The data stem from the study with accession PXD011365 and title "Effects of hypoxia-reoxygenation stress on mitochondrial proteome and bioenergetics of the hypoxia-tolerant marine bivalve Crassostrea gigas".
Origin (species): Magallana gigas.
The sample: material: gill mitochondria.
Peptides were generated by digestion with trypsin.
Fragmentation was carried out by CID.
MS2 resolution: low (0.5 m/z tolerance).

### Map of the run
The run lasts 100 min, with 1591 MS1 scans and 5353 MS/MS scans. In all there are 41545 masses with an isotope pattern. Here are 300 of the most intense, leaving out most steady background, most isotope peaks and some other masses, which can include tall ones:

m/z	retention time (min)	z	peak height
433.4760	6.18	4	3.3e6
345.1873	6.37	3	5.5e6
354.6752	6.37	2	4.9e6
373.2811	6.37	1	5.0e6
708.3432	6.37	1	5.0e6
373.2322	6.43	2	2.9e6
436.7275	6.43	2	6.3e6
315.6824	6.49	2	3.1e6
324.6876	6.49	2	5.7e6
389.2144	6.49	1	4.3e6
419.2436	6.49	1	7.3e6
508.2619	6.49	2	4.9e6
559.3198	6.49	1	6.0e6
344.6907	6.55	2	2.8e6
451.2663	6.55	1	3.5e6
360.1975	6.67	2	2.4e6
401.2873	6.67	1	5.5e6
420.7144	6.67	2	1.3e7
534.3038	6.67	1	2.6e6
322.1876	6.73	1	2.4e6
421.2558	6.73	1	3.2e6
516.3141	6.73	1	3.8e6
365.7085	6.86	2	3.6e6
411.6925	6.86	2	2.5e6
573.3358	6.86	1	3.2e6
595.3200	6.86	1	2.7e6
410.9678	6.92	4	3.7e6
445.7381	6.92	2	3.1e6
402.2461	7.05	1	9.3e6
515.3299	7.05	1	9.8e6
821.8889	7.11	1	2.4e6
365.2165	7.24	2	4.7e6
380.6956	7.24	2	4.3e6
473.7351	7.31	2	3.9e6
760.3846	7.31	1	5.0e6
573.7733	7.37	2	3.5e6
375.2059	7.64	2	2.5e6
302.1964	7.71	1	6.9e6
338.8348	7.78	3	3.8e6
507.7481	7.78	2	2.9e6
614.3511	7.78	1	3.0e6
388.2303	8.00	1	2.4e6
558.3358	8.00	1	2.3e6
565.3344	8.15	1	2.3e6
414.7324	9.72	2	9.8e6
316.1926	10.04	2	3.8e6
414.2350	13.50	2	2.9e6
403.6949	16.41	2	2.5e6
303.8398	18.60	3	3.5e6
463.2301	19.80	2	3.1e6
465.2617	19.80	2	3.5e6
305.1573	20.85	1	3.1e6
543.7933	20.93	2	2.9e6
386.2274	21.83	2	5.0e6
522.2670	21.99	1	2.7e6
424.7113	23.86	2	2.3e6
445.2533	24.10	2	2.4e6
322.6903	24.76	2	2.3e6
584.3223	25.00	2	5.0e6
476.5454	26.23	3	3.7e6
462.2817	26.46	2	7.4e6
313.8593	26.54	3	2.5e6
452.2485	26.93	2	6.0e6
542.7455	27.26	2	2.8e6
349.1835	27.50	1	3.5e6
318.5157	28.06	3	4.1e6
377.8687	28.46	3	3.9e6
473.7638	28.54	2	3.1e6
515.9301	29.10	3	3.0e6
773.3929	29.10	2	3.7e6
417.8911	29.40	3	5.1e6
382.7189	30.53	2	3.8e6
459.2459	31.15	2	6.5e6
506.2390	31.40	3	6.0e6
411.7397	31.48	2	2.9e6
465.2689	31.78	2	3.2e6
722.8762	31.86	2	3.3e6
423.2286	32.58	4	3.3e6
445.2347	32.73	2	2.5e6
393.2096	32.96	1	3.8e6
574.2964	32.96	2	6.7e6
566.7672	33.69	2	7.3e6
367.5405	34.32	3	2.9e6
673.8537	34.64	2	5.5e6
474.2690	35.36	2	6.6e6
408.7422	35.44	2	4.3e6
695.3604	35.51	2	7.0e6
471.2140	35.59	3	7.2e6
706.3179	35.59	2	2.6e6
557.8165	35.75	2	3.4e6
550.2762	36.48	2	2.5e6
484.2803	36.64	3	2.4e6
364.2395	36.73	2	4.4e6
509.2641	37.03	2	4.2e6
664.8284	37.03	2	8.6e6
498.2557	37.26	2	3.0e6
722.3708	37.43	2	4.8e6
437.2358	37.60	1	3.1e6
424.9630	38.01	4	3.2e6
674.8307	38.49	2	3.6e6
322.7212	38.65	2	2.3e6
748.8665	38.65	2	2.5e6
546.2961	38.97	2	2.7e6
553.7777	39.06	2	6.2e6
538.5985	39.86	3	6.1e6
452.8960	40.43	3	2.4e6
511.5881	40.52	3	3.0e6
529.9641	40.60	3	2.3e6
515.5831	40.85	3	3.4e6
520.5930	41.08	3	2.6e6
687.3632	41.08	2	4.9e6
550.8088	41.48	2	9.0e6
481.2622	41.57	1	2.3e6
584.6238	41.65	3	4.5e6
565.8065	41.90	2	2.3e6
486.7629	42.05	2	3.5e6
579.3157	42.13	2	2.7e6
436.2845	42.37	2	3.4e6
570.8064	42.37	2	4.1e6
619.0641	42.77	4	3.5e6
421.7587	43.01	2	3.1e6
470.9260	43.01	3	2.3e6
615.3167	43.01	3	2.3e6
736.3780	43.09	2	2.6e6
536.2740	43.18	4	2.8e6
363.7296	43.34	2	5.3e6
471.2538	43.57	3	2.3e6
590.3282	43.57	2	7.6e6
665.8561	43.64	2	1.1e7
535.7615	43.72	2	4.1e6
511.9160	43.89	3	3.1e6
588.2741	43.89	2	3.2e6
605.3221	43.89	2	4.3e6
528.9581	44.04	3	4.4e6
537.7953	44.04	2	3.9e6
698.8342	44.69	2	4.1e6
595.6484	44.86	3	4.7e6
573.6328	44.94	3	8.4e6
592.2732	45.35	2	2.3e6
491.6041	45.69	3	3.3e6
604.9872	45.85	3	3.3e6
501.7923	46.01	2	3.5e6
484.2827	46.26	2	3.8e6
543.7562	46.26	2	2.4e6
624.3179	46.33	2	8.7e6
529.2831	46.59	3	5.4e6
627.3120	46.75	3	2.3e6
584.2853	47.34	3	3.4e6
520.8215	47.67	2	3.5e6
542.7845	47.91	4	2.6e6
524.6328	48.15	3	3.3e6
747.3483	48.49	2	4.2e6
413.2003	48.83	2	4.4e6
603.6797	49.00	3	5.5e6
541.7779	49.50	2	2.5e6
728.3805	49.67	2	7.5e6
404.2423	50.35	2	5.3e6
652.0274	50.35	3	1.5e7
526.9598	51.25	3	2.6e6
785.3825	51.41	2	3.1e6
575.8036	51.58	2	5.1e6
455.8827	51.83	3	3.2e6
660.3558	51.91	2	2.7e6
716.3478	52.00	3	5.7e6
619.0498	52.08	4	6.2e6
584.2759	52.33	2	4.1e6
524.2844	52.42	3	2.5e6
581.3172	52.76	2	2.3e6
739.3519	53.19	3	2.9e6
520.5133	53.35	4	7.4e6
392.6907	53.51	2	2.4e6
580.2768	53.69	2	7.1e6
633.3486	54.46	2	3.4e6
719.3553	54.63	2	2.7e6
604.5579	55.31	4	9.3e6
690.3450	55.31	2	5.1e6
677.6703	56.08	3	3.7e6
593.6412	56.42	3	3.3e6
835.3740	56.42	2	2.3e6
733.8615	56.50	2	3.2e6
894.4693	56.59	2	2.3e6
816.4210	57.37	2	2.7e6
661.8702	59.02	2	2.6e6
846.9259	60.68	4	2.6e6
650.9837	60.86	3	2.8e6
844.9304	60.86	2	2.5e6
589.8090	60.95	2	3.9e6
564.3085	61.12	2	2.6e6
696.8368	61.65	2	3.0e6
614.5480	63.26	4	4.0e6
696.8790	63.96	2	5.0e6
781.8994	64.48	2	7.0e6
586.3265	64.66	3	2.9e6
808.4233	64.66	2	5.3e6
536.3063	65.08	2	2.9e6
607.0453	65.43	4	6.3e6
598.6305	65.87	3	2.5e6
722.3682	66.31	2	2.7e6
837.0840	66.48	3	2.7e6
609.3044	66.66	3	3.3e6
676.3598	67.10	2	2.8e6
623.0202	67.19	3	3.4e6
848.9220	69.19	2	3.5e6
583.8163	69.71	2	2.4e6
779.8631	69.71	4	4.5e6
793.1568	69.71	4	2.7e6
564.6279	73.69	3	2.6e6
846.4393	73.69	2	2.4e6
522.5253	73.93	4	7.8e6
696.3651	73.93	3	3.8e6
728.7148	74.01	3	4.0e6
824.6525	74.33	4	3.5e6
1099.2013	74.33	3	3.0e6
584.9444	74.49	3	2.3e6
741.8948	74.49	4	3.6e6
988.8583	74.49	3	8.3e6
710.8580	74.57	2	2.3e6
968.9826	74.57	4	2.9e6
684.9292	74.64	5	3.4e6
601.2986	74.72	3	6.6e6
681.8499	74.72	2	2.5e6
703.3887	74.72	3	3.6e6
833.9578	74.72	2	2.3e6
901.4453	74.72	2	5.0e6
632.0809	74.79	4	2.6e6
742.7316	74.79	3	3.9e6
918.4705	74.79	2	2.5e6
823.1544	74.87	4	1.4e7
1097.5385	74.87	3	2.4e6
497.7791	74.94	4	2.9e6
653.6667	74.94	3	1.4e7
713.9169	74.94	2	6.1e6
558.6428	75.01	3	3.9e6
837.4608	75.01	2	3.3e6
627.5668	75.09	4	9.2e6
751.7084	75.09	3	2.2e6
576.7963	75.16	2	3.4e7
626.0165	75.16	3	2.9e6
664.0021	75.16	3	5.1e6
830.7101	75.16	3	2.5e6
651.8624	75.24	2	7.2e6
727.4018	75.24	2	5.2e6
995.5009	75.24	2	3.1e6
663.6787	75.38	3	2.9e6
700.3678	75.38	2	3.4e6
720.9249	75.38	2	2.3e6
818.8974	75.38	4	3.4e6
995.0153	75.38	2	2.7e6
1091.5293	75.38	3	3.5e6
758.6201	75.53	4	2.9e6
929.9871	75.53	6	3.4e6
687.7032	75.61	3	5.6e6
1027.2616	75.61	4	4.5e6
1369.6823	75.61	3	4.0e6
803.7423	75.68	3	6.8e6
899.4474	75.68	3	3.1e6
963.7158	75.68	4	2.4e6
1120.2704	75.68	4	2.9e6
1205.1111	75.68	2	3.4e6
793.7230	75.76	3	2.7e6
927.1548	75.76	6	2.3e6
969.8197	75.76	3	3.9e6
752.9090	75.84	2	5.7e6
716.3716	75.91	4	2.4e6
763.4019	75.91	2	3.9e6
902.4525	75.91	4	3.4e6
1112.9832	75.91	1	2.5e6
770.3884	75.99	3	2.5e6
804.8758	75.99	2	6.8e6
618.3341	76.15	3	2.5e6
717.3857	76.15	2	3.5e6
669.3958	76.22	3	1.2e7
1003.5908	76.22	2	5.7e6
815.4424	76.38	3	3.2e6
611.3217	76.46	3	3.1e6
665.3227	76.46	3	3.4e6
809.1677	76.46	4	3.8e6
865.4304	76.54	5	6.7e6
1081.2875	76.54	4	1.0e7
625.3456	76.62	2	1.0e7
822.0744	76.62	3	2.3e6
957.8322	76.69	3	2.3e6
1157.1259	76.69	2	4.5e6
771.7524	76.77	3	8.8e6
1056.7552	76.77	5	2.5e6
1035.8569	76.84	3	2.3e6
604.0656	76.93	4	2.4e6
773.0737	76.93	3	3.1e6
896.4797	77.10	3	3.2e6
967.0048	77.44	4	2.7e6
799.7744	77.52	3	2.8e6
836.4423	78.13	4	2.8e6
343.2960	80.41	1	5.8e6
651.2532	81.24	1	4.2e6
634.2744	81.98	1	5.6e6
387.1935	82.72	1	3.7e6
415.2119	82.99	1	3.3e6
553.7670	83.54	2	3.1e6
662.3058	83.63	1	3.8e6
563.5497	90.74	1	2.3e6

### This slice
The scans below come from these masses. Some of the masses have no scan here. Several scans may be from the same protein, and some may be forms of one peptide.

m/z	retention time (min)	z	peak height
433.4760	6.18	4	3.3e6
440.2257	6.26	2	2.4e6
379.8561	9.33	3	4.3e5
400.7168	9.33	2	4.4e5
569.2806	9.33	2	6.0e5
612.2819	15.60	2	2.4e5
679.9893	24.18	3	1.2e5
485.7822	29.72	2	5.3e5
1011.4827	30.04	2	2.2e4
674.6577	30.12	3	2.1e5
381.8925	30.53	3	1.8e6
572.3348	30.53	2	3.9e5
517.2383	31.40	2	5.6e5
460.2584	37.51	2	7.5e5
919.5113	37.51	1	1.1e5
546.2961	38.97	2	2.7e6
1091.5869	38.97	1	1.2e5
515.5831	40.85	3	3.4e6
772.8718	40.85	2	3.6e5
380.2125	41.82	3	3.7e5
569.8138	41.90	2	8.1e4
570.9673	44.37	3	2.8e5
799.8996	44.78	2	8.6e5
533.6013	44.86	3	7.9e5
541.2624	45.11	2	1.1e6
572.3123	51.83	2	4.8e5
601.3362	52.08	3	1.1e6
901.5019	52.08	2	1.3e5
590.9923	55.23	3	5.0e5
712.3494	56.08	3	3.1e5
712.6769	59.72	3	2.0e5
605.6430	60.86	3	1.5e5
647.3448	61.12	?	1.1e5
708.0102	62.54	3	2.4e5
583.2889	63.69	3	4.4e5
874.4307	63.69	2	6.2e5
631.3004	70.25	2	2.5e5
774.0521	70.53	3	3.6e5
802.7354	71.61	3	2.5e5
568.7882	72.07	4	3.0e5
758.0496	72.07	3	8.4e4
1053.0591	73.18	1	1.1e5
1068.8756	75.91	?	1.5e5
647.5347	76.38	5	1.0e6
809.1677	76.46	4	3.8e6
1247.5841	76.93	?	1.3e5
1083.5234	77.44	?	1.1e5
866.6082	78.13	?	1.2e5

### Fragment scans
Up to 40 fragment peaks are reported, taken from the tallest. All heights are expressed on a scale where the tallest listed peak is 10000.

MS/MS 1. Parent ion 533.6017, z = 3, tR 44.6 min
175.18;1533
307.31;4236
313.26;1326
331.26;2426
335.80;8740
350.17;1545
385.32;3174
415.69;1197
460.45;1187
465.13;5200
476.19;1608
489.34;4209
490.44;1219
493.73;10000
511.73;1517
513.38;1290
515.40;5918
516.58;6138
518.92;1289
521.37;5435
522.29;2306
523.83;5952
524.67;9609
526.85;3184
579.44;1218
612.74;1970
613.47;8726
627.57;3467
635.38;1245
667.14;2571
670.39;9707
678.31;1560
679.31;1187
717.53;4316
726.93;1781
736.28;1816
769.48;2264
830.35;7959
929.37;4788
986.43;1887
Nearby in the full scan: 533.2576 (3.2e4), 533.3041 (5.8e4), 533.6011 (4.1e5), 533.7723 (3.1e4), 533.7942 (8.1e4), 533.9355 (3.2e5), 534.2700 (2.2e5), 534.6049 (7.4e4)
Proposed peptide: LNEM[Oxidation]YYVGPIQQK
Assignment confidence: fairly high
Source protein: ATP synthase subunit b (A0A8W8J0D1, Magallana gigas)
Fragment annotation: 307.31 is y5++, 335.80 is y6++, 385.32 is y7++, 415.69 is b6++, 465.13 is b7++, 476.19 is a4, 493.73 is b8++, 613.47 is y5, 667.14 is b5, 670.39 is y6, 726.93 is b12++, 769.48 is y7, 830.35 is b6, 929.37 is b7, 986.43 is b8

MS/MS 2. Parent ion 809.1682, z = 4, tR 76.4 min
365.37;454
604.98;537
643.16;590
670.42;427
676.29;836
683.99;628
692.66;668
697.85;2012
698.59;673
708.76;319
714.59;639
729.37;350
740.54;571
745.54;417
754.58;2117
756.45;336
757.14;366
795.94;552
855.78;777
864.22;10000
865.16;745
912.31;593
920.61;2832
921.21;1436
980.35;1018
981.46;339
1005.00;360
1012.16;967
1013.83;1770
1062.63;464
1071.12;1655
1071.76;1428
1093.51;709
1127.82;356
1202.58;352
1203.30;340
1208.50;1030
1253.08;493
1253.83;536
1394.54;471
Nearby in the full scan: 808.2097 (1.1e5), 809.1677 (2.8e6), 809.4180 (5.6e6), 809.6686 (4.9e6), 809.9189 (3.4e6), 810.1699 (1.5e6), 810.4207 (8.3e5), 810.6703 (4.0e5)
Proposed peptide: AELEKDYMIDWITNQVVQNITPDLEKK
Assignment confidence: fairly high
Source protein: ATP synthase subunit b (A0A8W8J0D1, Magallana gigas)
Fragment annotation: 365.37 is y6++, 604.98 is b10++, 676.29 is y17+++, 697.85 is b11++, 714.59 is y18+++, 729.37 is y6, 754.58 is b12++, 756.45 is y13++, 864.22 is y15++, 920.61 is y16++, 980.35 is b8, 981.46 is b8 M+1, 1012.16 is y25+++, 1013.83 is y17++, 1071.12 is y18++, 1093.51 is b9, 1127.82 is y19++, 1202.58 is b20++, 1208.50 is b10, 1253.08 is b21++, 1394.54 is b11

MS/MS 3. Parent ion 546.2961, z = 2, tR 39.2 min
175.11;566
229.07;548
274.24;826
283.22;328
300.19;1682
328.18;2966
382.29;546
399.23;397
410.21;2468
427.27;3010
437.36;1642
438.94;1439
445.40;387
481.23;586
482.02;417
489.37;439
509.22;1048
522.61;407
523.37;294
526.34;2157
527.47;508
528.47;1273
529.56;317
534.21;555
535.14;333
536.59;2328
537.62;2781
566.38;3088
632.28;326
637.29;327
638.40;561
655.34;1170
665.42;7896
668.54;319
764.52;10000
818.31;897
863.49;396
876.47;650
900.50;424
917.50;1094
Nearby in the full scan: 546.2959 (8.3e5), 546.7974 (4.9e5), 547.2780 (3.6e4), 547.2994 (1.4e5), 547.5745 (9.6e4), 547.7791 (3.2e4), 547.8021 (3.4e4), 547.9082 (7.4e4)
Proposed peptide: GGNVVVEYVR
Assignment confidence: high
Source protein: ATP synthase subunit b (A0A8W8J0D1, Magallana gigas)
Fragment annotation: 175.11 is y1, 229.07 is b3, 274.24 is y2, 300.19 is a4, 328.18 is b4, 399.23 is a5, 410.21 is b5-NH3, 427.27 is b5, 437.36 is y3, 489.37 is y8++, 526.34 is b6, 527.47 is b6 M+1, 537.62 is p-H2O++, 566.38 is y4, 637.29 is b7-H2O, 638.40 is b7-NH3, 655.34 is b7, 665.42 is y5, 764.52 is y6, 818.31 is b8, 863.49 is y7, 900.50 is b9-NH3, 917.50 is b9

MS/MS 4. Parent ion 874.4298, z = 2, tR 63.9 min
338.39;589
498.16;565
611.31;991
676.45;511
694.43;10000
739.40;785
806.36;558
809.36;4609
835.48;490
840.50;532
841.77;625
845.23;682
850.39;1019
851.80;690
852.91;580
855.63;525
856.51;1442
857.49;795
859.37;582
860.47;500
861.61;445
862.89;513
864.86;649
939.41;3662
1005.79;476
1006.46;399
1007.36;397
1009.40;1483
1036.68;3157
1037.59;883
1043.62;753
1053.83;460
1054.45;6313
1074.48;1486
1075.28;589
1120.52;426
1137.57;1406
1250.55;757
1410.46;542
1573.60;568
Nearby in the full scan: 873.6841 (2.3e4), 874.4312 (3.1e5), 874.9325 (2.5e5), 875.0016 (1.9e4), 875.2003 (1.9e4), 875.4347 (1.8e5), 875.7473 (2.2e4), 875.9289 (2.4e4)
Proposed peptide: ALEALIQEADPGSDYR
Assignment confidence: fairly high
Source protein: Golgi apparatus protein 1 (A0A8W8K097, Magallana gigas)
Fragment annotation: 338.39 is y2, 498.16 is b5, 611.31 is b6, 676.45 is y6-H2O, 694.43 is y6, 739.40 is b7, 809.36 is y7, 840.50 is a8, 850.39 is b8-H2O, 939.41 is b9, 1009.40 is y9, 1036.68 is b10-H2O, 1037.59 is b10-H2O M+1, 1054.45 is b10, 1120.52 is y10-NH3, 1137.57 is y10, 1250.55 is y11, 1410.46 is b14, 1573.60 is b15

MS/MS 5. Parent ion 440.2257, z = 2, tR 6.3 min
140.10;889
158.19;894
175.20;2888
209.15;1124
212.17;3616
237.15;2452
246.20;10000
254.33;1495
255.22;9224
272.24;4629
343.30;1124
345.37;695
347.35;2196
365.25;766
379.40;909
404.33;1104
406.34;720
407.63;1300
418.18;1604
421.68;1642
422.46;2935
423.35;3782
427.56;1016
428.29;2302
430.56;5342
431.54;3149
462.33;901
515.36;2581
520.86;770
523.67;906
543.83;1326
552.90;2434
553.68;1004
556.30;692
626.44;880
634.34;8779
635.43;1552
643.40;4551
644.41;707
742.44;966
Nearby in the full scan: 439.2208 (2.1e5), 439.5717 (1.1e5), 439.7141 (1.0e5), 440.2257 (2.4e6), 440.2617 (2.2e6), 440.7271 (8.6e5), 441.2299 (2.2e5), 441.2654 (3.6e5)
Proposed peptide: HVQPGDAR
Assignment confidence: high
Source protein: Golgi apparatus protein 1 (A0A8W8K097, Magallana gigas)
Fragment annotation: 158.19 is y1-NH3, 175.20 is y1, 209.15 is a2, 237.15 is b2, 246.20 is y2, 343.30 is y3-H2O, 365.25 is b3, 418.18 is y4, 462.33 is b4, 515.36 is y5, 634.34 is b6, 635.43 is b6 M+1, 643.40 is y6, 644.41 is y6 M+1, 742.44 is y7

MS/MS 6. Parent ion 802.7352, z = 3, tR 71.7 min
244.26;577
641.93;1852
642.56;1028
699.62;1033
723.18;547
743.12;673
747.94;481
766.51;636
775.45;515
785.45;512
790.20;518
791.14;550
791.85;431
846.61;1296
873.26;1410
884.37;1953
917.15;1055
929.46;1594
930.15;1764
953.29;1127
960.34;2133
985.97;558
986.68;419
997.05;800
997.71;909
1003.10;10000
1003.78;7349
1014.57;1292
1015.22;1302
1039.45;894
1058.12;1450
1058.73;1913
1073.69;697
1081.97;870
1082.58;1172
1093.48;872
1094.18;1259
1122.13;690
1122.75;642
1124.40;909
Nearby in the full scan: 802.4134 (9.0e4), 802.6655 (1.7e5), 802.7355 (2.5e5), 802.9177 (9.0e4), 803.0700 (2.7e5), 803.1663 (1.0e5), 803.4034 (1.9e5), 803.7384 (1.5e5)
Proposed peptide: YGASGIILFSDPKDYTYGVDPK
Assignment confidence: high
Source protein: glutamate carboxypeptidase II (A0A8W8I032, Magallana gigas)
Fragment annotation: 244.26 is y2, 641.93 is y11++, 699.62 is y12++, 743.12 is y13++, 775.45 is b8, 873.26 is y15++, 929.46 is y16++, 985.97 is y17++, 1014.57 is y18++, 1039.45 is y9-H2O, 1058.12 is y19++, 1081.97 is b20++, 1093.48 is y20++, 1124.40 is b11

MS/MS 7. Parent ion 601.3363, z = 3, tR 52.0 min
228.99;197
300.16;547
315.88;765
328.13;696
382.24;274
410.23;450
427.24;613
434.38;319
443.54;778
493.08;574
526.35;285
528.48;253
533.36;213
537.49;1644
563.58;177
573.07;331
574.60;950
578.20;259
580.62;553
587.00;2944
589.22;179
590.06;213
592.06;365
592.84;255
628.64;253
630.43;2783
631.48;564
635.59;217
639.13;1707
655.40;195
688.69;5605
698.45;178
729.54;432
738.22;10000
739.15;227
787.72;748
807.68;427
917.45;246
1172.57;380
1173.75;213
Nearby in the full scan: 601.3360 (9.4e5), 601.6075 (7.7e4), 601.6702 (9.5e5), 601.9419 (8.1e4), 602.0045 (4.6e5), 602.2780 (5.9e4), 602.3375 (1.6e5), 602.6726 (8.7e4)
Compared with scan 3, this peptide measures about 710.41 Da heavier. The peaks in common include scan 3's b3, b4, b5, b6, b7 and b9.
Proposed peptide: GGNVVVEYVRVPVGTTR
Assignment confidence: high
Source protein: ATP synthase subunit b (A0A8W8J0D1, Magallana gigas)
Fragment annotation: 228.99 is b3, 315.88 is y6++, 328.13 is b4, 427.24 is b5, 443.54 is y8++, 493.08 is y9++, 526.35 is b6, 528.48 is b10-H2O++, 533.36 is y5, 537.49 is b10++, 574.60 is y10++, 587.00 is b11++, 630.43 is y6, 631.48 is y6 M+1, 635.59 is b12++, 639.13 is y11++, 655.40 is b7, 688.69 is y12++, 729.54 is y7, 738.22 is y13++, 787.72 is y14++, 917.45 is b9, 1172.57 is b11, 1173.75 is b11 M+1

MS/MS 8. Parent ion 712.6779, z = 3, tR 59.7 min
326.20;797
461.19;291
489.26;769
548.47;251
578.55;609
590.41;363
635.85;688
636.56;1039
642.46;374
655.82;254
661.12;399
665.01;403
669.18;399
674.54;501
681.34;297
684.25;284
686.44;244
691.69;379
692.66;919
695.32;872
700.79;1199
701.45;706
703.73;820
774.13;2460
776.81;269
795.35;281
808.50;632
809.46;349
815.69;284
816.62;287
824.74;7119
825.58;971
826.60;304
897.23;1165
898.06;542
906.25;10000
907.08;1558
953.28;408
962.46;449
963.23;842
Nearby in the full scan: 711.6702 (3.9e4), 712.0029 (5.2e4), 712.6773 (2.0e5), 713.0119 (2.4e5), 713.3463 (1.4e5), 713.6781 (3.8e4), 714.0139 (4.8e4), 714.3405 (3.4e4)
Proposed peptide: DPIYTYNNPHIFISNN[Deamidated]GR
Assignment confidence: medium
Not ruled out: DPIYTYNNPHIFISN[Deamidated]NGR - very low
These differ only in where the modification sits.
Source protein: Contactin (A0A8W8NK61, Magallana gigas)
Fragment annotation under the best match: 326.20 is b3, 489.26 is b4, 578.55 is y10++, 590.41 is b5, 665.01 is b11++, 692.66 is y12++, 774.13 is y13++, 808.50 is y7, 809.46 is y7 M+1, 824.74 is y14++, 897.23 is y15-H2O++, 906.25 is y15++, 962.46 is y16++

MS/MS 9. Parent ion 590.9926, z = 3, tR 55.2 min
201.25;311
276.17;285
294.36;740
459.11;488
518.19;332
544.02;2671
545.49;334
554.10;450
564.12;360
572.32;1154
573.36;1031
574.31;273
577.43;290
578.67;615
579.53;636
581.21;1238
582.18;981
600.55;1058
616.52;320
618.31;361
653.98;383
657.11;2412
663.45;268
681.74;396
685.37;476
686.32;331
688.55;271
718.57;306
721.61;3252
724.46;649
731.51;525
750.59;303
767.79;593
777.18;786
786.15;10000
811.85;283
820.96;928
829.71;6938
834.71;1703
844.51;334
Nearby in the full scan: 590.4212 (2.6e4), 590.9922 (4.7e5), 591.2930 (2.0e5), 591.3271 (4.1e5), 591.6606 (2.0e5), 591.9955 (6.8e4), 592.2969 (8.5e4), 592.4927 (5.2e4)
Proposed peptide: ISEEIINQIDAEKIR
Assignment confidence: high
Source protein: glutamate carboxypeptidase II (A0A8W8I032, Magallana gigas)
Fragment annotation: 201.25 is b2, 459.11 is b4, 544.02 is y9++, 545.49 is y4, 572.32 is b5, 600.55 is y10++, 616.52 is y5, 657.11 is y11++, 685.37 is b6, 721.61 is y12++, 731.51 is y6, 786.15 is y13++, 829.71 is y14++, 844.51 is y7

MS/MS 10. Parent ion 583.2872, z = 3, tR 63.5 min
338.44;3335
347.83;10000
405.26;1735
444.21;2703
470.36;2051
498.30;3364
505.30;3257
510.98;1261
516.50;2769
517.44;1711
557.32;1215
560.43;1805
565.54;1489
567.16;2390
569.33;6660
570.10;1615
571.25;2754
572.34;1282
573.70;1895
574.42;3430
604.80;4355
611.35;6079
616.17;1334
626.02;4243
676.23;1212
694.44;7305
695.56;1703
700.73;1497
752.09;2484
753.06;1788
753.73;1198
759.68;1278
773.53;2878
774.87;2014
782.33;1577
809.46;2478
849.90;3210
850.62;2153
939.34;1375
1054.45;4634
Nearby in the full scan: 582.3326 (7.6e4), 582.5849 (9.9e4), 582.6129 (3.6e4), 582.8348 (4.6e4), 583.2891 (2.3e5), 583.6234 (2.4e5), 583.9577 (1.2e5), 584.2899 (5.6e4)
The same neutral mass as scan 4, in a different charge state and at about the same time. Shared peaks include that scan's b5, b6, b10, y2, y6 and y7.
Proposed peptide: ALEALIQEADPGSDYR
Assignment confidence: fairly high
Source protein: Golgi apparatus protein 1 (A0A8W8K097, Magallana gigas)
Fragment annotation: 338.44 is y2, 347.83 is y6++, 405.26 is y7++, 470.36 is b9++ or a5, 498.30 is b5, 505.30 is y9++, 560.43 is y10-H2O++, 569.33 is y10++, 604.80 is b12++, 611.35 is b6, 626.02 is y11++, 694.44 is y6, 695.56 is y6 M+1, 773.53 is y14-H2O++, 782.33 is y14++, 809.46 is y7, 850.62 is b8-H2O, 1054.45 is b10

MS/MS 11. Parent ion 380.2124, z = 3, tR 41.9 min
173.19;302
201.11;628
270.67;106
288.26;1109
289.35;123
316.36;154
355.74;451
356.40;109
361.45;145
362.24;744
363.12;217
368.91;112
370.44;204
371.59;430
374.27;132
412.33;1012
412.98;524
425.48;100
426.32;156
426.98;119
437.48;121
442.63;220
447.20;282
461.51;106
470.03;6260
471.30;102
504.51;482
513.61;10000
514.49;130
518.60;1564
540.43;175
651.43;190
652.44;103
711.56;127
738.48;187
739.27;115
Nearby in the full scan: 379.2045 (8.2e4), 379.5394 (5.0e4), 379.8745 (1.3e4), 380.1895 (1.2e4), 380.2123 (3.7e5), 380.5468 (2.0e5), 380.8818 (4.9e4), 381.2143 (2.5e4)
Proposed peptide: ISDIGLHDLR
Assignment confidence: high
Source protein: ABC-type glutathione-S-conjugate transporter (A0A8W8KS48, Magallana gigas)
Fragment annotation: 173.19 is a2, 201.11 is b2, 288.26 is y2, 355.74 is y6++, 412.33 is y7++, 470.03 is y8++, 504.51 is y9-H2O++, 513.61 is y9++

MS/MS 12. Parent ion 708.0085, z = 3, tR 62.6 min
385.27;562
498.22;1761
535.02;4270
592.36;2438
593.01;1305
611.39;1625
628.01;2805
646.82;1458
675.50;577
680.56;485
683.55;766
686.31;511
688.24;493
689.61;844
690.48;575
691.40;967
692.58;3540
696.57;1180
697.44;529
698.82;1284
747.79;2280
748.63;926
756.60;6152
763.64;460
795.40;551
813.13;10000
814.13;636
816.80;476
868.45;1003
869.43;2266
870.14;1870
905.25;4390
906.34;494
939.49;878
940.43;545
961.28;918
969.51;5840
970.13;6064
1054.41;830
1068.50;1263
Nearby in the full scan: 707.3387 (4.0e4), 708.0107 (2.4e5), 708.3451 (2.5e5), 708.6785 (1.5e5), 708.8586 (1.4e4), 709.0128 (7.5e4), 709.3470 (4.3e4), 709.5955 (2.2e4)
Relative to scan 4, this peptide measures about 374.16 Da heavier. Shared peaks include that scan's b5, b6, b9 and b10. Moved by the same mass: scan 4's y6 to 1068.50 (y9 here).
Proposed peptide: ALEALIQEADPGSDYRMDK
Assignment confidence: high
Source protein: Golgi apparatus protein 1 (A0A8W8K097, Magallana gigas)
Fragment annotation: 385.27 is b4, 498.22 is b5, 535.02 is y9++, 592.36 is y10++, 611.39 is b6, 628.01 is y11++, 646.82 is y17+++, 692.58 is y12++, 747.79 is y13-NH3++ or y13-H2O++, 756.60 is y13++, 813.13 is y14++, 868.45 is b8, 869.43 is y15++, 905.25 is y16++, 939.49 is b9, 940.43 is b9 M+1, 969.51 is y17++, 1054.41 is b10, 1068.50 is y9

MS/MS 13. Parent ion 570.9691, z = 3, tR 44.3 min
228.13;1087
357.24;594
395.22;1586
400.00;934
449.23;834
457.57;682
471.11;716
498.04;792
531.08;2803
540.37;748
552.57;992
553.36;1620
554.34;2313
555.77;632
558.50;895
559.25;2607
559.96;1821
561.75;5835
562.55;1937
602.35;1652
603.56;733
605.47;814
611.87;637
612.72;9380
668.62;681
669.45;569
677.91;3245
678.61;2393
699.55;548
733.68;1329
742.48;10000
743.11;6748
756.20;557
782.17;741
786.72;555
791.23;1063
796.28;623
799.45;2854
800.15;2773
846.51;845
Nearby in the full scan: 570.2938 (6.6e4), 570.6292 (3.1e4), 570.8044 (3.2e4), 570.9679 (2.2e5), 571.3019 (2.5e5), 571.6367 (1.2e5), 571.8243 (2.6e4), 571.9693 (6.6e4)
Proposed peptide: LNEMYYVGPIQQKK
Assignment confidence: high
Source protein: ATP synthase subunit b (A0A8W8J0D1, Magallana gigas)
Fragment annotation: 228.13 is b2, 357.24 is b3, 400.00 is y7++, 449.23 is y8++, 471.11 is b4-NH3, 531.08 is y9++ or y4, 612.72 is y10++, 677.91 is y11++, 742.48 is y12++, 796.28 is b6-H2O, 799.45 is y13++

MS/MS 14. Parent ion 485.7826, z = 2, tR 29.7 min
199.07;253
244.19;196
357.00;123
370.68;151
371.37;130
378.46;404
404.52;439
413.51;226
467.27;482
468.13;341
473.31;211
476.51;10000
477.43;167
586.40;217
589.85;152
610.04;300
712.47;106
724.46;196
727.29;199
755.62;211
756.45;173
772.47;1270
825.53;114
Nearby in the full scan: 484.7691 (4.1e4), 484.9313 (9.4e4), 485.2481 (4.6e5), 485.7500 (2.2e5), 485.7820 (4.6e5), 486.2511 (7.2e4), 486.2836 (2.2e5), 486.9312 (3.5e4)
Proposed peptide: VVSVLNDPK
Assignment confidence: medium
Source protein: Microtubule-associated protein futsch (A0A8W8HRM3, Magallana gigas), if the peptide is right
Fragment annotation: 199.07 is b2, 244.19 is y2, 473.31 is y4, 476.51 is p-H2O++, 586.40 is y5, 772.47 is y7

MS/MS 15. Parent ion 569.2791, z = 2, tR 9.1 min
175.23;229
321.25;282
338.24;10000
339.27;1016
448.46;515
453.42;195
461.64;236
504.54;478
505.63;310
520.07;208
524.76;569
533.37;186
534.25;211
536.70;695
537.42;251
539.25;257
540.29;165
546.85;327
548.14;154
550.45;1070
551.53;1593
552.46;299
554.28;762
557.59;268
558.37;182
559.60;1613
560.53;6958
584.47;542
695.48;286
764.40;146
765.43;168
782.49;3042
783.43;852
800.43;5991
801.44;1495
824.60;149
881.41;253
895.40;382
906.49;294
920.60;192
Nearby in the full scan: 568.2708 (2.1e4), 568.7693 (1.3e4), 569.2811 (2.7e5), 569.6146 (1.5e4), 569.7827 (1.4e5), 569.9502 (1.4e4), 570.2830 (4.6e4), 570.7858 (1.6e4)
Proposed peptide: EIAENKDYR
Assignment confidence: fairly high
Source protein: Golgi apparatus protein 1 (A0A8W8K097, Magallana gigas)
Fragment annotation: 175.23 is y1, 321.25 is y2-NH3, 338.24 is y2, 448.46 is y7++, 539.25 is b5-H2O, 560.53 is p-H2O++, 695.48 is y5, 782.49 is b7-H2O, 800.43 is b7, 801.44 is b7 M+1, 895.40 is y7

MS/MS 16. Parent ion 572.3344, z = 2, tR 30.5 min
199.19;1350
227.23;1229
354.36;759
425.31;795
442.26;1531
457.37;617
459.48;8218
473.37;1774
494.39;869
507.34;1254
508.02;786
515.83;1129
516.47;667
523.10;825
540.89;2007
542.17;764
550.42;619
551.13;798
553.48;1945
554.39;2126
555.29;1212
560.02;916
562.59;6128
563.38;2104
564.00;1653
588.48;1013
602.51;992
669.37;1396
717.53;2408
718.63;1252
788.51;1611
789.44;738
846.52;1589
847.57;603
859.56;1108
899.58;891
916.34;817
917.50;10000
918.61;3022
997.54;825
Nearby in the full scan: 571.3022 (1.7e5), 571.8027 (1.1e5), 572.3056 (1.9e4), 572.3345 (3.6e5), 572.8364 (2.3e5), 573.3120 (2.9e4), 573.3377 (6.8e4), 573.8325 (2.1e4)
Proposed peptide: LIAEDVKVEK
Assignment confidence: high
Source protein: Golgi apparatus protein 1 (A0A8W8K097, Magallana gigas)
Fragment annotation: 199.19 is a2, 227.23 is b2, 459.48 is y8++, 515.83 is y9++, 602.51 is y5, 717.53 is y6, 718.63 is y6 M+1, 846.52 is y7, 847.57 is y7 M+1, 899.58 is y8-H2O, 917.50 is y8, 918.61 is y8 M+1, 997.54 is b9

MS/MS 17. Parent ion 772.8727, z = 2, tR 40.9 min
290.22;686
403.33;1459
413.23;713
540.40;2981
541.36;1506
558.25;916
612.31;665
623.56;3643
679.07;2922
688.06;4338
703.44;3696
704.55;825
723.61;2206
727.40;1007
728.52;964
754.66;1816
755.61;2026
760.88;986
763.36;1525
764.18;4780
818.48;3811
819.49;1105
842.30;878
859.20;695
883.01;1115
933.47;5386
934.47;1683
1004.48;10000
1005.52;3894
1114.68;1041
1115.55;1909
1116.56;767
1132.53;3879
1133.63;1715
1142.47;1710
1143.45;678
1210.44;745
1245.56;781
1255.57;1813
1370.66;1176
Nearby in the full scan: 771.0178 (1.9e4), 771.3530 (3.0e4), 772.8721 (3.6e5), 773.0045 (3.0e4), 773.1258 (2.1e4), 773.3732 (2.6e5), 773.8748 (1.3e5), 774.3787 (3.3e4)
Proposed peptide: VAELQADDYHLDR
Assignment confidence: high
Source protein: Golgi apparatus protein 1 (A0A8W8K097, Magallana gigas)
Fragment annotation: 290.22 is y2, 403.33 is y3, 413.23 is b4, 540.40 is y4, 541.36 is b5, 612.31 is b6, 623.56 is y10++, 679.07 is y11-H2O++, 688.06 is y11++, 703.44 is y5, 704.55 is y5 M+1, 723.61 is y12++, 727.40 is b7, 764.18 is p-H2O++, 818.48 is y6, 819.49 is y6 M+1, 842.30 is b8, 933.47 is y7, 934.47 is y7 M+1, 1004.48 is y8, 1115.55 is y9-NH3, 1116.56 is y9-NH3 M+1, 1132.53 is y9, 1133.63 is y9 M+1, 1142.47 is b10, 1143.45 is b10 M+1, 1245.56 is y10, 1255.57 is b11, 1370.66 is b12

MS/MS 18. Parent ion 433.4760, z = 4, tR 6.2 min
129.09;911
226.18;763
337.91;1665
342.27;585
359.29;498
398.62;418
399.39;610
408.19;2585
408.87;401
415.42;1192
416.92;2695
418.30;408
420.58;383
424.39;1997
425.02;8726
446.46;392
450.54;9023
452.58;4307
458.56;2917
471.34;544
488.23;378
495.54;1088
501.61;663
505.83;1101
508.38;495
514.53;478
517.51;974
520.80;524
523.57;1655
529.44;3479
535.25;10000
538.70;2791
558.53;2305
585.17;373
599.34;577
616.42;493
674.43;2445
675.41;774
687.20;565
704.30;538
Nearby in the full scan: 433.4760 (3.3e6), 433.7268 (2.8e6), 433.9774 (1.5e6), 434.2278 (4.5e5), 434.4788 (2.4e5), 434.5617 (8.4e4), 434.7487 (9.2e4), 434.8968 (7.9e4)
Proposed peptide: KTEEKSEPKPEETAK
Assignment confidence: high
Source protein: NAD-dependent epimerase/dehydratase domain-containing protein (A0A8W8IFN0, Magallana gigas)
Fragment annotation: 129.09 is y1-H2O, 337.91 is y6++ or y9-H2O+++, 359.29 is b3, 408.19 is b7-NH3++ or b7-H2O++, 415.42 is y11+++, 416.92 is b7++, 450.54 is y8++, 458.56 is y12+++, 488.23 is b4, 529.44 is b9++, 535.25 is y14+++, 558.53 is y10++, 599.34 is b5-NH3, 616.42 is b5, 674.43 is y6, 675.41 is y6 M+1, 687.20 is y12++

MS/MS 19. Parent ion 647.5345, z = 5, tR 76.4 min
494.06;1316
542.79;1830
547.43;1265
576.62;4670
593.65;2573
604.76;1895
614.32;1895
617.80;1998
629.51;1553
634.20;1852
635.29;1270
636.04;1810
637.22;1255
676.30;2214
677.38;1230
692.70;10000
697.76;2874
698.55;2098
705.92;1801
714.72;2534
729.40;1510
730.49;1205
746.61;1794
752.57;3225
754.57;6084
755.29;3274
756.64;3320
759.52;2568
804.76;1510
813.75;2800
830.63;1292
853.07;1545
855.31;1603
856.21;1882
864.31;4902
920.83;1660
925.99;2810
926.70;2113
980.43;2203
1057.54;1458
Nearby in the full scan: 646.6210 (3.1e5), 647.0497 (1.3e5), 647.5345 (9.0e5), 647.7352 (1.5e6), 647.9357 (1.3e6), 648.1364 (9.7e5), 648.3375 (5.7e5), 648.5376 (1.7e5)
Same neutral mass as scan 2, at another charge and at about the same time. Shared peaks include scan 2's b8, b10++, b12++, y6, y13++, y15++, y16++ and y17+++.
Proposed peptide: AELEKDYMIDWITNQVVQNITPDLEKK
Assignment confidence: fairly high
Source protein: ATP synthase subunit b (A0A8W8J0D1, Magallana gigas)
Fragment annotation: 542.79 is y14+++, 547.43 is b9++, 576.62 is y15+++, 604.76 is b10++, 614.32 is y5-H2O or y16+++, 676.30 is y17+++, 692.70 is y12++, 729.40 is y6, 752.57 is y19+++, 754.57 is b12++, 756.64 is y13++, 813.75 is y14++, 830.63 is y7, 853.07 is b14-H2O++, 864.31 is y15++, 920.83 is y16++, 925.99 is b15++, 980.43 is b8, 1057.54 is y9

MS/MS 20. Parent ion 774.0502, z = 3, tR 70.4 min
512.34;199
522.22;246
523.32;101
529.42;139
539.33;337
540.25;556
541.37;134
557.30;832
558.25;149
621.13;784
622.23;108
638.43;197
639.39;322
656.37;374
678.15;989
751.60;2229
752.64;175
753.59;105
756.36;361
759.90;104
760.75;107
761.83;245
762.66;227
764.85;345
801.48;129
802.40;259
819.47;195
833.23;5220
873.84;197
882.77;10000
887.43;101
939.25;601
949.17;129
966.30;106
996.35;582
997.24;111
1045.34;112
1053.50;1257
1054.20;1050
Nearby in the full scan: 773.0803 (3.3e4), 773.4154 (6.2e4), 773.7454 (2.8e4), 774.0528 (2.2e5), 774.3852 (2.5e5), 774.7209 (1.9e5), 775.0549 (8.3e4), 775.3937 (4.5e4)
Proposed peptide: TLDNIVYFNPEGAHSTSWLR
Assignment confidence: fairly high
Source protein: Sortilin-related receptor (CGI_10011205, K1QXA9, Magallana gigas)
Fragment annotation: 539.33 is b5-H2O, 540.25 is b5-NH3, 541.37 is b5-NH3 M+1, 557.30 is b5, 558.25 is b5 M+1, 621.13 is y11++, 639.39 is b6-NH3, 656.37 is b6, 678.15 is y12++, 751.60 is y13++, 802.40 is b7-NH3, 833.23 is y14++, 882.77 is y15++, 939.25 is y16++, 1053.50 is y18++

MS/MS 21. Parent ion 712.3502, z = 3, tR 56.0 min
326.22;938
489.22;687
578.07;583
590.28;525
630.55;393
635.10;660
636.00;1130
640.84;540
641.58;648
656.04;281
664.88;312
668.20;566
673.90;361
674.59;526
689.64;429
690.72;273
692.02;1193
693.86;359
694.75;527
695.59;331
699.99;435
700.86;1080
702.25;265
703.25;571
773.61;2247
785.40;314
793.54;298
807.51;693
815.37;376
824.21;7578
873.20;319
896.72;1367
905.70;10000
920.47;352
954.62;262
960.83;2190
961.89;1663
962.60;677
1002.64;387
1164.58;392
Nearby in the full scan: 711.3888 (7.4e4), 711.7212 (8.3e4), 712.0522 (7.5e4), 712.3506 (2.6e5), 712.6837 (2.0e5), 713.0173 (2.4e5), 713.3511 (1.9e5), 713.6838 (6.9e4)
Proposed peptide: DPIYTYNNPHIFISNNGR
Assignment confidence: high
Source protein: Contactin (A0A8W8NK61, Magallana gigas)
Fragment annotation: 326.22 is b3, 489.22 is b4, 578.07 is y10++, 590.28 is b5, 635.10 is y11++, 636.00 is y16-H2O+++ or y16-NH3+++, 664.88 is b11++, 692.02 is y12++, 773.61 is y13++, 807.51 is y7, 824.21 is y14++, 896.72 is y15-H2O++, 905.70 is y15++, 920.47 is y8

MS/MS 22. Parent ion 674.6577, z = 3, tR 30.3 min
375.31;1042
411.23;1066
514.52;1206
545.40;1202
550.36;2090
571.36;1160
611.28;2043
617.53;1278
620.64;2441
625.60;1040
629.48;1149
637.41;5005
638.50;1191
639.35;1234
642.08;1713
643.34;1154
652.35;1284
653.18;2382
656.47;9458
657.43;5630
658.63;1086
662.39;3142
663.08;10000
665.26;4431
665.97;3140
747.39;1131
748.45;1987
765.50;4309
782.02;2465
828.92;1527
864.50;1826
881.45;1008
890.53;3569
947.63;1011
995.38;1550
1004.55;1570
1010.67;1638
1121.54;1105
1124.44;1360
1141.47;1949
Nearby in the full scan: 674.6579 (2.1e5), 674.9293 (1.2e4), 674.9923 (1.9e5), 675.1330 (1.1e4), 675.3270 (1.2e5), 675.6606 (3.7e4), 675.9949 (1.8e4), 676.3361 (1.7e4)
Proposed peptide: QNSGGLNKVEMVQSSDGSGK
Assignment confidence: fairly high
Source protein: Golgi apparatus protein 1 (A0A8W8K097, Magallana gigas)
Fragment annotation: 514.52 is b10++, 550.36 is y6, 620.64 is b12-H2O++, 629.48 is b12++, 637.41 is y7, 638.50 is y7 M+1, 747.39 is y8-H2O, 748.45 is y8-NH3, 765.50 is y8, 864.50 is y9, 881.45 is b9-NH3 or y18-H2O++, 890.53 is y18++, 947.63 is y19++, 995.38 is y10, 1124.44 is y11

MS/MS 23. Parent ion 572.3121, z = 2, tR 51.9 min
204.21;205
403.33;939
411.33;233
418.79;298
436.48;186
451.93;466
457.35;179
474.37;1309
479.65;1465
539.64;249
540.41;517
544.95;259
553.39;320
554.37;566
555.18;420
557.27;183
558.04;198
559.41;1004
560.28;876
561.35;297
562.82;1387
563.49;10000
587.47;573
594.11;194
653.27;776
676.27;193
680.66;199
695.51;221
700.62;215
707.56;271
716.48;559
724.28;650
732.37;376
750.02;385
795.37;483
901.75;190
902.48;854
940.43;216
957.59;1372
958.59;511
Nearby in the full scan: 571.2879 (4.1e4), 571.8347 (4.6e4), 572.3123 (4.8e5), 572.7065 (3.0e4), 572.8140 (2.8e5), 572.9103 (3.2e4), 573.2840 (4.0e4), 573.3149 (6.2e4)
Proposed peptide: QLWELAAQGK
Assignment confidence: high
Source protein: Golgi apparatus protein 1 (A0A8W8K097, Magallana gigas)
Fragment annotation: 204.21 is y2, 403.33 is y4, 411.33 is b3-NH3, 451.93 is y8++, 457.35 is y5-NH3, 474.37 is y5, 540.41 is b4-NH3, 563.49 is p-H2O++, 587.47 is y6, 716.48 is y7, 902.48 is y8, 940.43 is b8

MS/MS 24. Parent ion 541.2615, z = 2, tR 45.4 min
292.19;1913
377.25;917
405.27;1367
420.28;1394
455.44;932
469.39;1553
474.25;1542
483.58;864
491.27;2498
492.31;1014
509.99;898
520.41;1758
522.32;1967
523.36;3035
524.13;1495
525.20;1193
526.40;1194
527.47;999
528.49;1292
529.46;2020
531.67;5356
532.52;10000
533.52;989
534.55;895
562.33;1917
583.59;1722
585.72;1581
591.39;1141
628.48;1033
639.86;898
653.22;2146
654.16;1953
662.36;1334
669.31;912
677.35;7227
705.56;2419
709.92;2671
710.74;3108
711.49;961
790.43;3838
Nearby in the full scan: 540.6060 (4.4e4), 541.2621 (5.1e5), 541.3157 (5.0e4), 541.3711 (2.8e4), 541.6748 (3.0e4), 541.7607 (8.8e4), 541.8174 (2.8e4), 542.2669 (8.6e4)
Proposed peptide: SGFIDAANMR
Assignment confidence: high
Source protein: EF-hand domain-containing protein 1 (CGI_10004771, K1Q894, Magallana gigas)
Fragment annotation: 292.19 is b3, 377.25 is a4, 405.27 is b4, 420.28 is y3, 469.39 is y8++, 474.25 is y4-NH3, 491.27 is y4, 492.31 is y4 M+1, 520.41 is b5, 532.52 is p-H2O++, 562.33 is y5, 591.39 is b6, 662.36 is b7, 677.35 is y6, 790.43 is y7

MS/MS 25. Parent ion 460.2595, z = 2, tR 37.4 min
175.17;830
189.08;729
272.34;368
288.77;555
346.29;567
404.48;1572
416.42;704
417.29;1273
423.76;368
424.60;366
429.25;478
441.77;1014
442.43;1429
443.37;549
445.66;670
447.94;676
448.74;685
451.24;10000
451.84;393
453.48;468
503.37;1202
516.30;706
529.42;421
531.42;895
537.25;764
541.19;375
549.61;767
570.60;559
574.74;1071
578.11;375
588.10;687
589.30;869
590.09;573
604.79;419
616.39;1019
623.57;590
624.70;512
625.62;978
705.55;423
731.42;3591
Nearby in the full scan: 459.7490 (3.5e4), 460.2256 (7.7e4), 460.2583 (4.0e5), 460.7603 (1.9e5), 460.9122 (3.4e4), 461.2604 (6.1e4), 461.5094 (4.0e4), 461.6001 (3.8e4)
Proposed peptide: STDLVGSLK
Assignment confidence: high
Source protein: Microtubule-associated protein futsch (A0A8W8HRM3, Magallana gigas)
Fragment annotation: 189.08 is b2, 417.29 is b4, 451.24 is p-H2O++, 503.37 is y5, 516.30 is b5, 616.39 is y6, 731.42 is y7

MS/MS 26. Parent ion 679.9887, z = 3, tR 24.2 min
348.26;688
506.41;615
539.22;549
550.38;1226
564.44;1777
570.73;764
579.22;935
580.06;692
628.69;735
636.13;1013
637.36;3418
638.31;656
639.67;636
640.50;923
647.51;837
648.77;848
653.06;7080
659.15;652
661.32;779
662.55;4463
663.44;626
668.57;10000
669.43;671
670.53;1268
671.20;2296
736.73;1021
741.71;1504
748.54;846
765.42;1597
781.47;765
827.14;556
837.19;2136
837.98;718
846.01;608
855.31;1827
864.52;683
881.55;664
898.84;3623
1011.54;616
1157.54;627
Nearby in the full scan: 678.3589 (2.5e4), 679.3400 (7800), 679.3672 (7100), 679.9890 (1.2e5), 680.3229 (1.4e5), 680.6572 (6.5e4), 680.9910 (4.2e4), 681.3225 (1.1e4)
Relative to scan 22, the neutral mass is about 15.99 Da heavier. Recurring here: that scan's y6, y7, y8 and y9. Shifted by that mass, divided by the ion's charge: that scan's y10 to 1011.54, y18++ to 898.84.
Proposed peptide: QNSGGLNKVEM[Oxidation]VQSSDGSGK
Assignment confidence: high
Source protein: Golgi apparatus protein 1 (A0A8W8K097, Magallana gigas)
Fragment annotation: 348.26 is y4, 506.41 is y10++, 539.22 is b6-H2O, 550.38 is y6, 579.22 is b11-H2O++ or b11-NH3++, 637.36 is y7, 638.31 is y7 M+1, 671.20 is b7, 741.71 is y14++, 765.42 is y8, 781.47 is b8-H2O, 837.19 is b16-H2O++, 855.31 is y17++, 864.52 is y9, 881.55 is b9-NH3, 898.84 is y18++, 1011.54 is y10, 1157.54 is b11-NH3

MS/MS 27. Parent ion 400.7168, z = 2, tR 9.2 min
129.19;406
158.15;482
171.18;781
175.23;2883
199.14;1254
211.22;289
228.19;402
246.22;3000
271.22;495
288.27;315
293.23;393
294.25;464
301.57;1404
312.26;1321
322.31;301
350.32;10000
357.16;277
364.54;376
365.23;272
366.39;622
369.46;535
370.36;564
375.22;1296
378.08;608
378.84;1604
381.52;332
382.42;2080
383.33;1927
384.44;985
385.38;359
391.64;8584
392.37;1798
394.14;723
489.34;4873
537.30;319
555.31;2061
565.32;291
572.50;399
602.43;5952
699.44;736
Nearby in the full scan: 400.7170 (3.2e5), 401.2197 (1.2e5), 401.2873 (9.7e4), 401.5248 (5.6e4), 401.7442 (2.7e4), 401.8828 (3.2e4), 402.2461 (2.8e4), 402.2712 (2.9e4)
Proposed peptide: TPLNEAR
Assignment confidence: high
Source protein: Contactin (A0A8W8NK61, Magallana gigas)
Fragment annotation: 158.15 is y1-NH3, 171.18 is a2, 175.23 is y1, 199.14 is b2, 228.19 is y2-H2O, 246.22 is y2, 294.25 is b3-H2O, 312.26 is b3, 350.32 is y6++, 357.16 is y3-H2O, 375.22 is y3, 391.64 is p-H2O++, 489.34 is y4, 537.30 is b5-H2O, 555.31 is b5, 602.43 is y5, 699.44 is y6

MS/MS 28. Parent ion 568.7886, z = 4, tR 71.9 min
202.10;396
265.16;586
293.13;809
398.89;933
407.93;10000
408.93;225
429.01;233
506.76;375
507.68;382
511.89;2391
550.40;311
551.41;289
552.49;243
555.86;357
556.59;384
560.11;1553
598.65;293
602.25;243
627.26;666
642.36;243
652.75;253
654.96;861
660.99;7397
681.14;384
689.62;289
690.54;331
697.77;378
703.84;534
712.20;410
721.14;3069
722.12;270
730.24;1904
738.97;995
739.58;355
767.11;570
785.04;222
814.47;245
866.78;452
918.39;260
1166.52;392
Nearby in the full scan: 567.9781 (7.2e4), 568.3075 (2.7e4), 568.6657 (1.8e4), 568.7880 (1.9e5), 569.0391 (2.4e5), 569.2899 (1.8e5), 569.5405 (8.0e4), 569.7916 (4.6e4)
Proposed peptide: YETFYAVDKLLDPGFQTHK
Assignment confidence: fairly high
Source protein: glutamate carboxypeptidase II (A0A8W8I032, Magallana gigas)
Fragment annotation: 265.16 is a2, 293.13 is b2, 398.89 is y7-H2O++, 407.93 is y7++, 550.40 is b9-H2O++, 654.96 is y17-H2O+++, 660.99 is y17+++, 721.14 is b12-H2O++, 730.24 is b12++, 785.04 is y14++, 814.47 is y7, 866.78 is y15++

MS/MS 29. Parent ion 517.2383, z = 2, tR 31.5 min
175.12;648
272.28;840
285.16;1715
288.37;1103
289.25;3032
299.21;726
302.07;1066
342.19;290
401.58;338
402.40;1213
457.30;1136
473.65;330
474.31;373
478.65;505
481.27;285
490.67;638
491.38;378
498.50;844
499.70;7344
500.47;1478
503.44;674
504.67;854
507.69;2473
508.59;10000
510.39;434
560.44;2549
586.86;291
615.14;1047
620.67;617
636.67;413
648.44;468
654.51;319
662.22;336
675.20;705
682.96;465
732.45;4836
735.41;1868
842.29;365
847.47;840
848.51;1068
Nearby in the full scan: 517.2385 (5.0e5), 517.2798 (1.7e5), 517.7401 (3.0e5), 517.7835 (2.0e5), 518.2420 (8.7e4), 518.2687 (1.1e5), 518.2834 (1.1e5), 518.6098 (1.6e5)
Proposed peptide: WDGDGTNLR
Assignment confidence: high
Source protein: Contactin (A0A8W8NK61, Magallana gigas)
Fragment annotation: 175.12 is y1, 288.37 is y2, 302.07 is b2, 402.40 is y3, 474.31 is b4, 503.44 is y4, 508.59 is p-H2O++, 560.44 is y5, 732.45 is y7, 842.29 is b8-NH3, 847.47 is y8

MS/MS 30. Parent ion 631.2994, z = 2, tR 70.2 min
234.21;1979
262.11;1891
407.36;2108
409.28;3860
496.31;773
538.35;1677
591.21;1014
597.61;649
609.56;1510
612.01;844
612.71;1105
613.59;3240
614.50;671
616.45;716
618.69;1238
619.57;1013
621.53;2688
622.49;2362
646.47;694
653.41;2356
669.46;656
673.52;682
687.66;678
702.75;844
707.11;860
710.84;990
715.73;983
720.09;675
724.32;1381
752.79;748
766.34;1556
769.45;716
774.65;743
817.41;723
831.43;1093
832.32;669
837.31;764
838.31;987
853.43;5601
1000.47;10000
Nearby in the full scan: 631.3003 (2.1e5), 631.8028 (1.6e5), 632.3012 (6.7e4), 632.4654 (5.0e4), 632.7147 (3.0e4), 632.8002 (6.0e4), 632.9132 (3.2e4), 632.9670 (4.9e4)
Proposed peptide: NFFSIDMPYK
Assignment confidence: high
Source protein: Microtubule-associated protein futsch (A0A8W8HRM3, Magallana gigas)
Fragment annotation: 234.21 is a2, 262.11 is b2, 407.36 is y3, 409.28 is b3, 496.31 is b4, 538.35 is y4, 591.21 is b5-H2O, 609.56 is b5, 653.41 is y5, 724.32 is b6, 766.34 is y6, 837.31 is b7-H2O, 838.31 is b7-NH3, 853.43 is y7, 1000.47 is y8

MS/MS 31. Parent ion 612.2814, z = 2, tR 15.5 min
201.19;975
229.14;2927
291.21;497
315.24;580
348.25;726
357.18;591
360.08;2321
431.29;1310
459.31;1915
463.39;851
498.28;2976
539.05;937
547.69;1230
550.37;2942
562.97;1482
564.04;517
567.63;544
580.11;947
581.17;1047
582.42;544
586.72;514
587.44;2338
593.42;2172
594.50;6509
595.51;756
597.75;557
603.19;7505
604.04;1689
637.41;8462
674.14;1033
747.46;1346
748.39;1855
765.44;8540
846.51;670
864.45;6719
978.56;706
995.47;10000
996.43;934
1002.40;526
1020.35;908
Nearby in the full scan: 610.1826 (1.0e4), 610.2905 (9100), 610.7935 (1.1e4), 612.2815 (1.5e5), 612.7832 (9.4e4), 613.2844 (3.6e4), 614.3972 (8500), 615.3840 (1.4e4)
Relative to scan 22, the neutral mass is about 798.40 Da lighter. Shared peaks include scan 22's y6, y7, y8, y9 and y10.
Proposed peptide: VEMVQSSDGSGK
Assignment confidence: high
Source protein: Golgi apparatus protein 1 (A0A8W8K097, Magallana gigas)
Fragment annotation: 201.19 is a2, 229.14 is b2, 291.21 is y3, 348.25 is y4, 360.08 is b3, 431.29 is a4, 459.31 is b4, 463.39 is y5, 498.28 is y10++, 550.37 is y6, 562.97 is y11++, 587.44 is b5, 603.19 is p-H2O++, 637.41 is y7, 674.14 is b6, 747.46 is y8-H2O, 748.39 is y8-NH3, 765.44 is y8, 846.51 is y9-H2O, 864.45 is y9, 978.56 is y10-NH3, 995.47 is y10, 996.43 is y10 M+1, 1002.40 is b10-H2O, 1020.35 is b10

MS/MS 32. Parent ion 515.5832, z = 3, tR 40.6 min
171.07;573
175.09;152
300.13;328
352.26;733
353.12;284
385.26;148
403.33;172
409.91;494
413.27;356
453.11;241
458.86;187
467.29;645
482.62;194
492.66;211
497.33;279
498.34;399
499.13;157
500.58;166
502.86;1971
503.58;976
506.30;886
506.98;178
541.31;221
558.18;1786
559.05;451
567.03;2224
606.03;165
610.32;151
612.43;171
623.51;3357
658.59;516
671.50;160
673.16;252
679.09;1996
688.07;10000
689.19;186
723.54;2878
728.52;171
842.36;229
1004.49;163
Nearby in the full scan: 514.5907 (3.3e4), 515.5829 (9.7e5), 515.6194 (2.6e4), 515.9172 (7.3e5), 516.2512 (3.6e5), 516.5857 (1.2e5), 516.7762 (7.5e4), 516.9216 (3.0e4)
Same neutral mass as scan 17, in a different charge state and at about the same time. Recurring here: scan 17's b4, b5, b8, y8, y10++, y11++ and y12++.
Proposed peptide: VAELQADDYHLDR
Assignment confidence: high
Source protein: Golgi apparatus protein 1 (A0A8W8K097, Magallana gigas)
Fragment annotation: 171.07 is b2, 175.09 is y1, 300.13 is b3, 352.26 is y5++, 413.27 is b4, 467.29 is y7++, 502.86 is y8++, 503.58 is b9++, 541.31 is b5, 558.18 is y9-NH3++ or y9-H2O++, 567.03 is y9++, 623.51 is y10++, 679.09 is y11-H2O++, 688.07 is y11++, 723.54 is y12++, 842.36 is b8, 1004.49 is y8

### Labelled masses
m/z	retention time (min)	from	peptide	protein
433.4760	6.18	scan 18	KTEEKSEPKPEETAK	NAD-dependent epimerase/dehydratase domain-containing protein (A0A8W8IFN0)
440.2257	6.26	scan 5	HVQPGDAR	Golgi apparatus protein 1 (A0A8W8K097)
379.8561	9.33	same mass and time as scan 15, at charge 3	EIAENKDYR	Golgi apparatus protein 1 (A0A8W8K097)
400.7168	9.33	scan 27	TPLNEAR	Contactin (A0A8W8NK61)
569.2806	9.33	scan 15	EIAENKDYR	Golgi apparatus protein 1 (A0A8W8K097)
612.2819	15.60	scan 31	VEMVQSSDGSGK	Golgi apparatus protein 1 (A0A8W8K097)
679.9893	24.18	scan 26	QNSGGLNKVEM[Oxidation]VQSSDGSGK	Golgi apparatus protein 1 (A0A8W8K097)
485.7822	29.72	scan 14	VVSVLNDPK (uncertain)	Microtubule-associated protein futsch (A0A8W8HRM3), if the peptide is right
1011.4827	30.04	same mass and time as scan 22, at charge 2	QNSGGLNKVEMVQSSDGSGK	Golgi apparatus protein 1 (A0A8W8K097)
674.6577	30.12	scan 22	QNSGGLNKVEMVQSSDGSGK	Golgi apparatus protein 1 (A0A8W8K097)
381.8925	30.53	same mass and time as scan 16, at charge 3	LIAEDVKVEK	Golgi apparatus protein 1 (A0A8W8K097)
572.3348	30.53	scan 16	LIAEDVKVEK	Golgi apparatus protein 1 (A0A8W8K097)
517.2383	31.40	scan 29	WDGDGTNLR	Contactin (A0A8W8NK61)
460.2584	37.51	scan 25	STDLVGSLK	Microtubule-associated protein futsch (A0A8W8HRM3)
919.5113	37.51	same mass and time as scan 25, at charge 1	STDLVGSLK	Microtubule-associated protein futsch (A0A8W8HRM3)
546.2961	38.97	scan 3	GGNVVVEYVR	ATP synthase subunit b (A0A8W8J0D1)
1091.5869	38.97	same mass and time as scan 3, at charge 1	GGNVVVEYVR	ATP synthase subunit b (A0A8W8J0D1)
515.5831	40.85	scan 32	VAELQADDYHLDR	Golgi apparatus protein 1 (A0A8W8K097)
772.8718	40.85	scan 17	VAELQADDYHLDR	Golgi apparatus protein 1 (A0A8W8K097)
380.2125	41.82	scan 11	ISDIGLHDLR	ABC-type glutathione-S-conjugate transporter (A0A8W8KS48)
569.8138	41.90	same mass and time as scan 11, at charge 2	ISDIGLHDLR	ABC-type glutathione-S-conjugate transporter (A0A8W8KS48)
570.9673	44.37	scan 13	LNEMYYVGPIQQKK	ATP synthase subunit b (A0A8W8J0D1)
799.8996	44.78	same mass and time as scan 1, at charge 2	LNEM[Oxidation]YYVGPIQQK	ATP synthase subunit b (A0A8W8J0D1)
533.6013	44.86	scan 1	LNEM[Oxidation]YYVGPIQQK	ATP synthase subunit b (A0A8W8J0D1)
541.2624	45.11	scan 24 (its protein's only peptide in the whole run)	SGFIDAANMR	EF-hand domain-containing protein 1 (K1Q894) (rests on one peptide)
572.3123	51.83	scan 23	QLWELAAQGK	Golgi apparatus protein 1 (A0A8W8K097)
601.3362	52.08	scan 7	GGNVVVEYVRVPVGTTR	ATP synthase subunit b (A0A8W8J0D1)
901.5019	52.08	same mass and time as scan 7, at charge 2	GGNVVVEYVRVPVGTTR	ATP synthase subunit b (A0A8W8J0D1)
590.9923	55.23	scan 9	ISEEIINQIDAEKIR	glutamate carboxypeptidase II (A0A8W8I032)
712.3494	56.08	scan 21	DPIYTYNNPHIFISNNGR	Contactin (A0A8W8NK61)
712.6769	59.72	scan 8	DPIYTYNNPHIFISNN[Deamidated]GR (site uncertain)	Contactin (A0A8W8NK61)
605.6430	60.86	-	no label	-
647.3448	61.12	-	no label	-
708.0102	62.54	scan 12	ALEALIQEADPGSDYRMDK	Golgi apparatus protein 1 (A0A8W8K097)
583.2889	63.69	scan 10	ALEALIQEADPGSDYR	Golgi apparatus protein 1 (A0A8W8K097)
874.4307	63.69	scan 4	ALEALIQEADPGSDYR	Golgi apparatus protein 1 (A0A8W8K097)
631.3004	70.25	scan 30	NFFSIDMPYK	Microtubule-associated protein futsch (A0A8W8HRM3)
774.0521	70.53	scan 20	TLDNIVYFNPEGAHSTSWLR	Sortilin-related receptor (K1QXA9)
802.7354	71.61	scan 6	YGASGIILFSDPKDYTYGVDPK	glutamate carboxypeptidase II (A0A8W8I032)
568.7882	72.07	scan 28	YETFYAVDKLLDPGFQTHK	glutamate carboxypeptidase II (A0A8W8I032)
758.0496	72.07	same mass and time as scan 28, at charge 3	YETFYAVDKLLDPGFQTHK	glutamate carboxypeptidase II (A0A8W8I032)
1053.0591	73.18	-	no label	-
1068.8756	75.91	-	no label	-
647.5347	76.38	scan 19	AELEKDYMIDWITNQVVQNITPDLEKK	ATP synthase subunit b (A0A8W8J0D1)
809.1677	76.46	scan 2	AELEKDYMIDWITNQVVQNITPDLEKK	ATP synthase subunit b (A0A8W8J0D1)
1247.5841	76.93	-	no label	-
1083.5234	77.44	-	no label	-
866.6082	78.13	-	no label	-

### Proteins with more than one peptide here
- Scans 1, 2, 3, 7, 13 and 19: 5 peptides of ATP synthase subunit b (A0A8W8J0D1, Magallana gigas). These scans cover residues 115-131, 266-279 and 344-370 of its 388 residues.
- Scans 4, 5, 10, 12, 15, 16, 17, 22, 23, 26, 31 and 32: 9 peptides of Golgi apparatus protein 1 (A0A8W8K097, Magallana gigas). These scans cover residues 270-282, 333-342, 464-482, 498-505, 956-964, 1058-1077 and 1167-1176 of its 1235 residues.
- Scans 6, 9 and 28: 3 peptides of glutamate carboxypeptidase II (A0A8W8I032, Magallana gigas). These scans cover residues 69-83, 236-257 and 570-588 of its 767 residues.
- Scans 8, 21, 27 and 29: 3 peptides of Contactin (A0A8W8NK61, Magallana gigas). These scans cover residues 105-113, 357-374 and 794-800 of its 1285 residues.
- Scans 25 and 30: 2 peptides of Microtubule-associated protein futsch (A0A8W8HRM3, Magallana gigas). These scans cover residues 121-130 and 235-243 of its 1326 residues. Scan 14 may belong here too.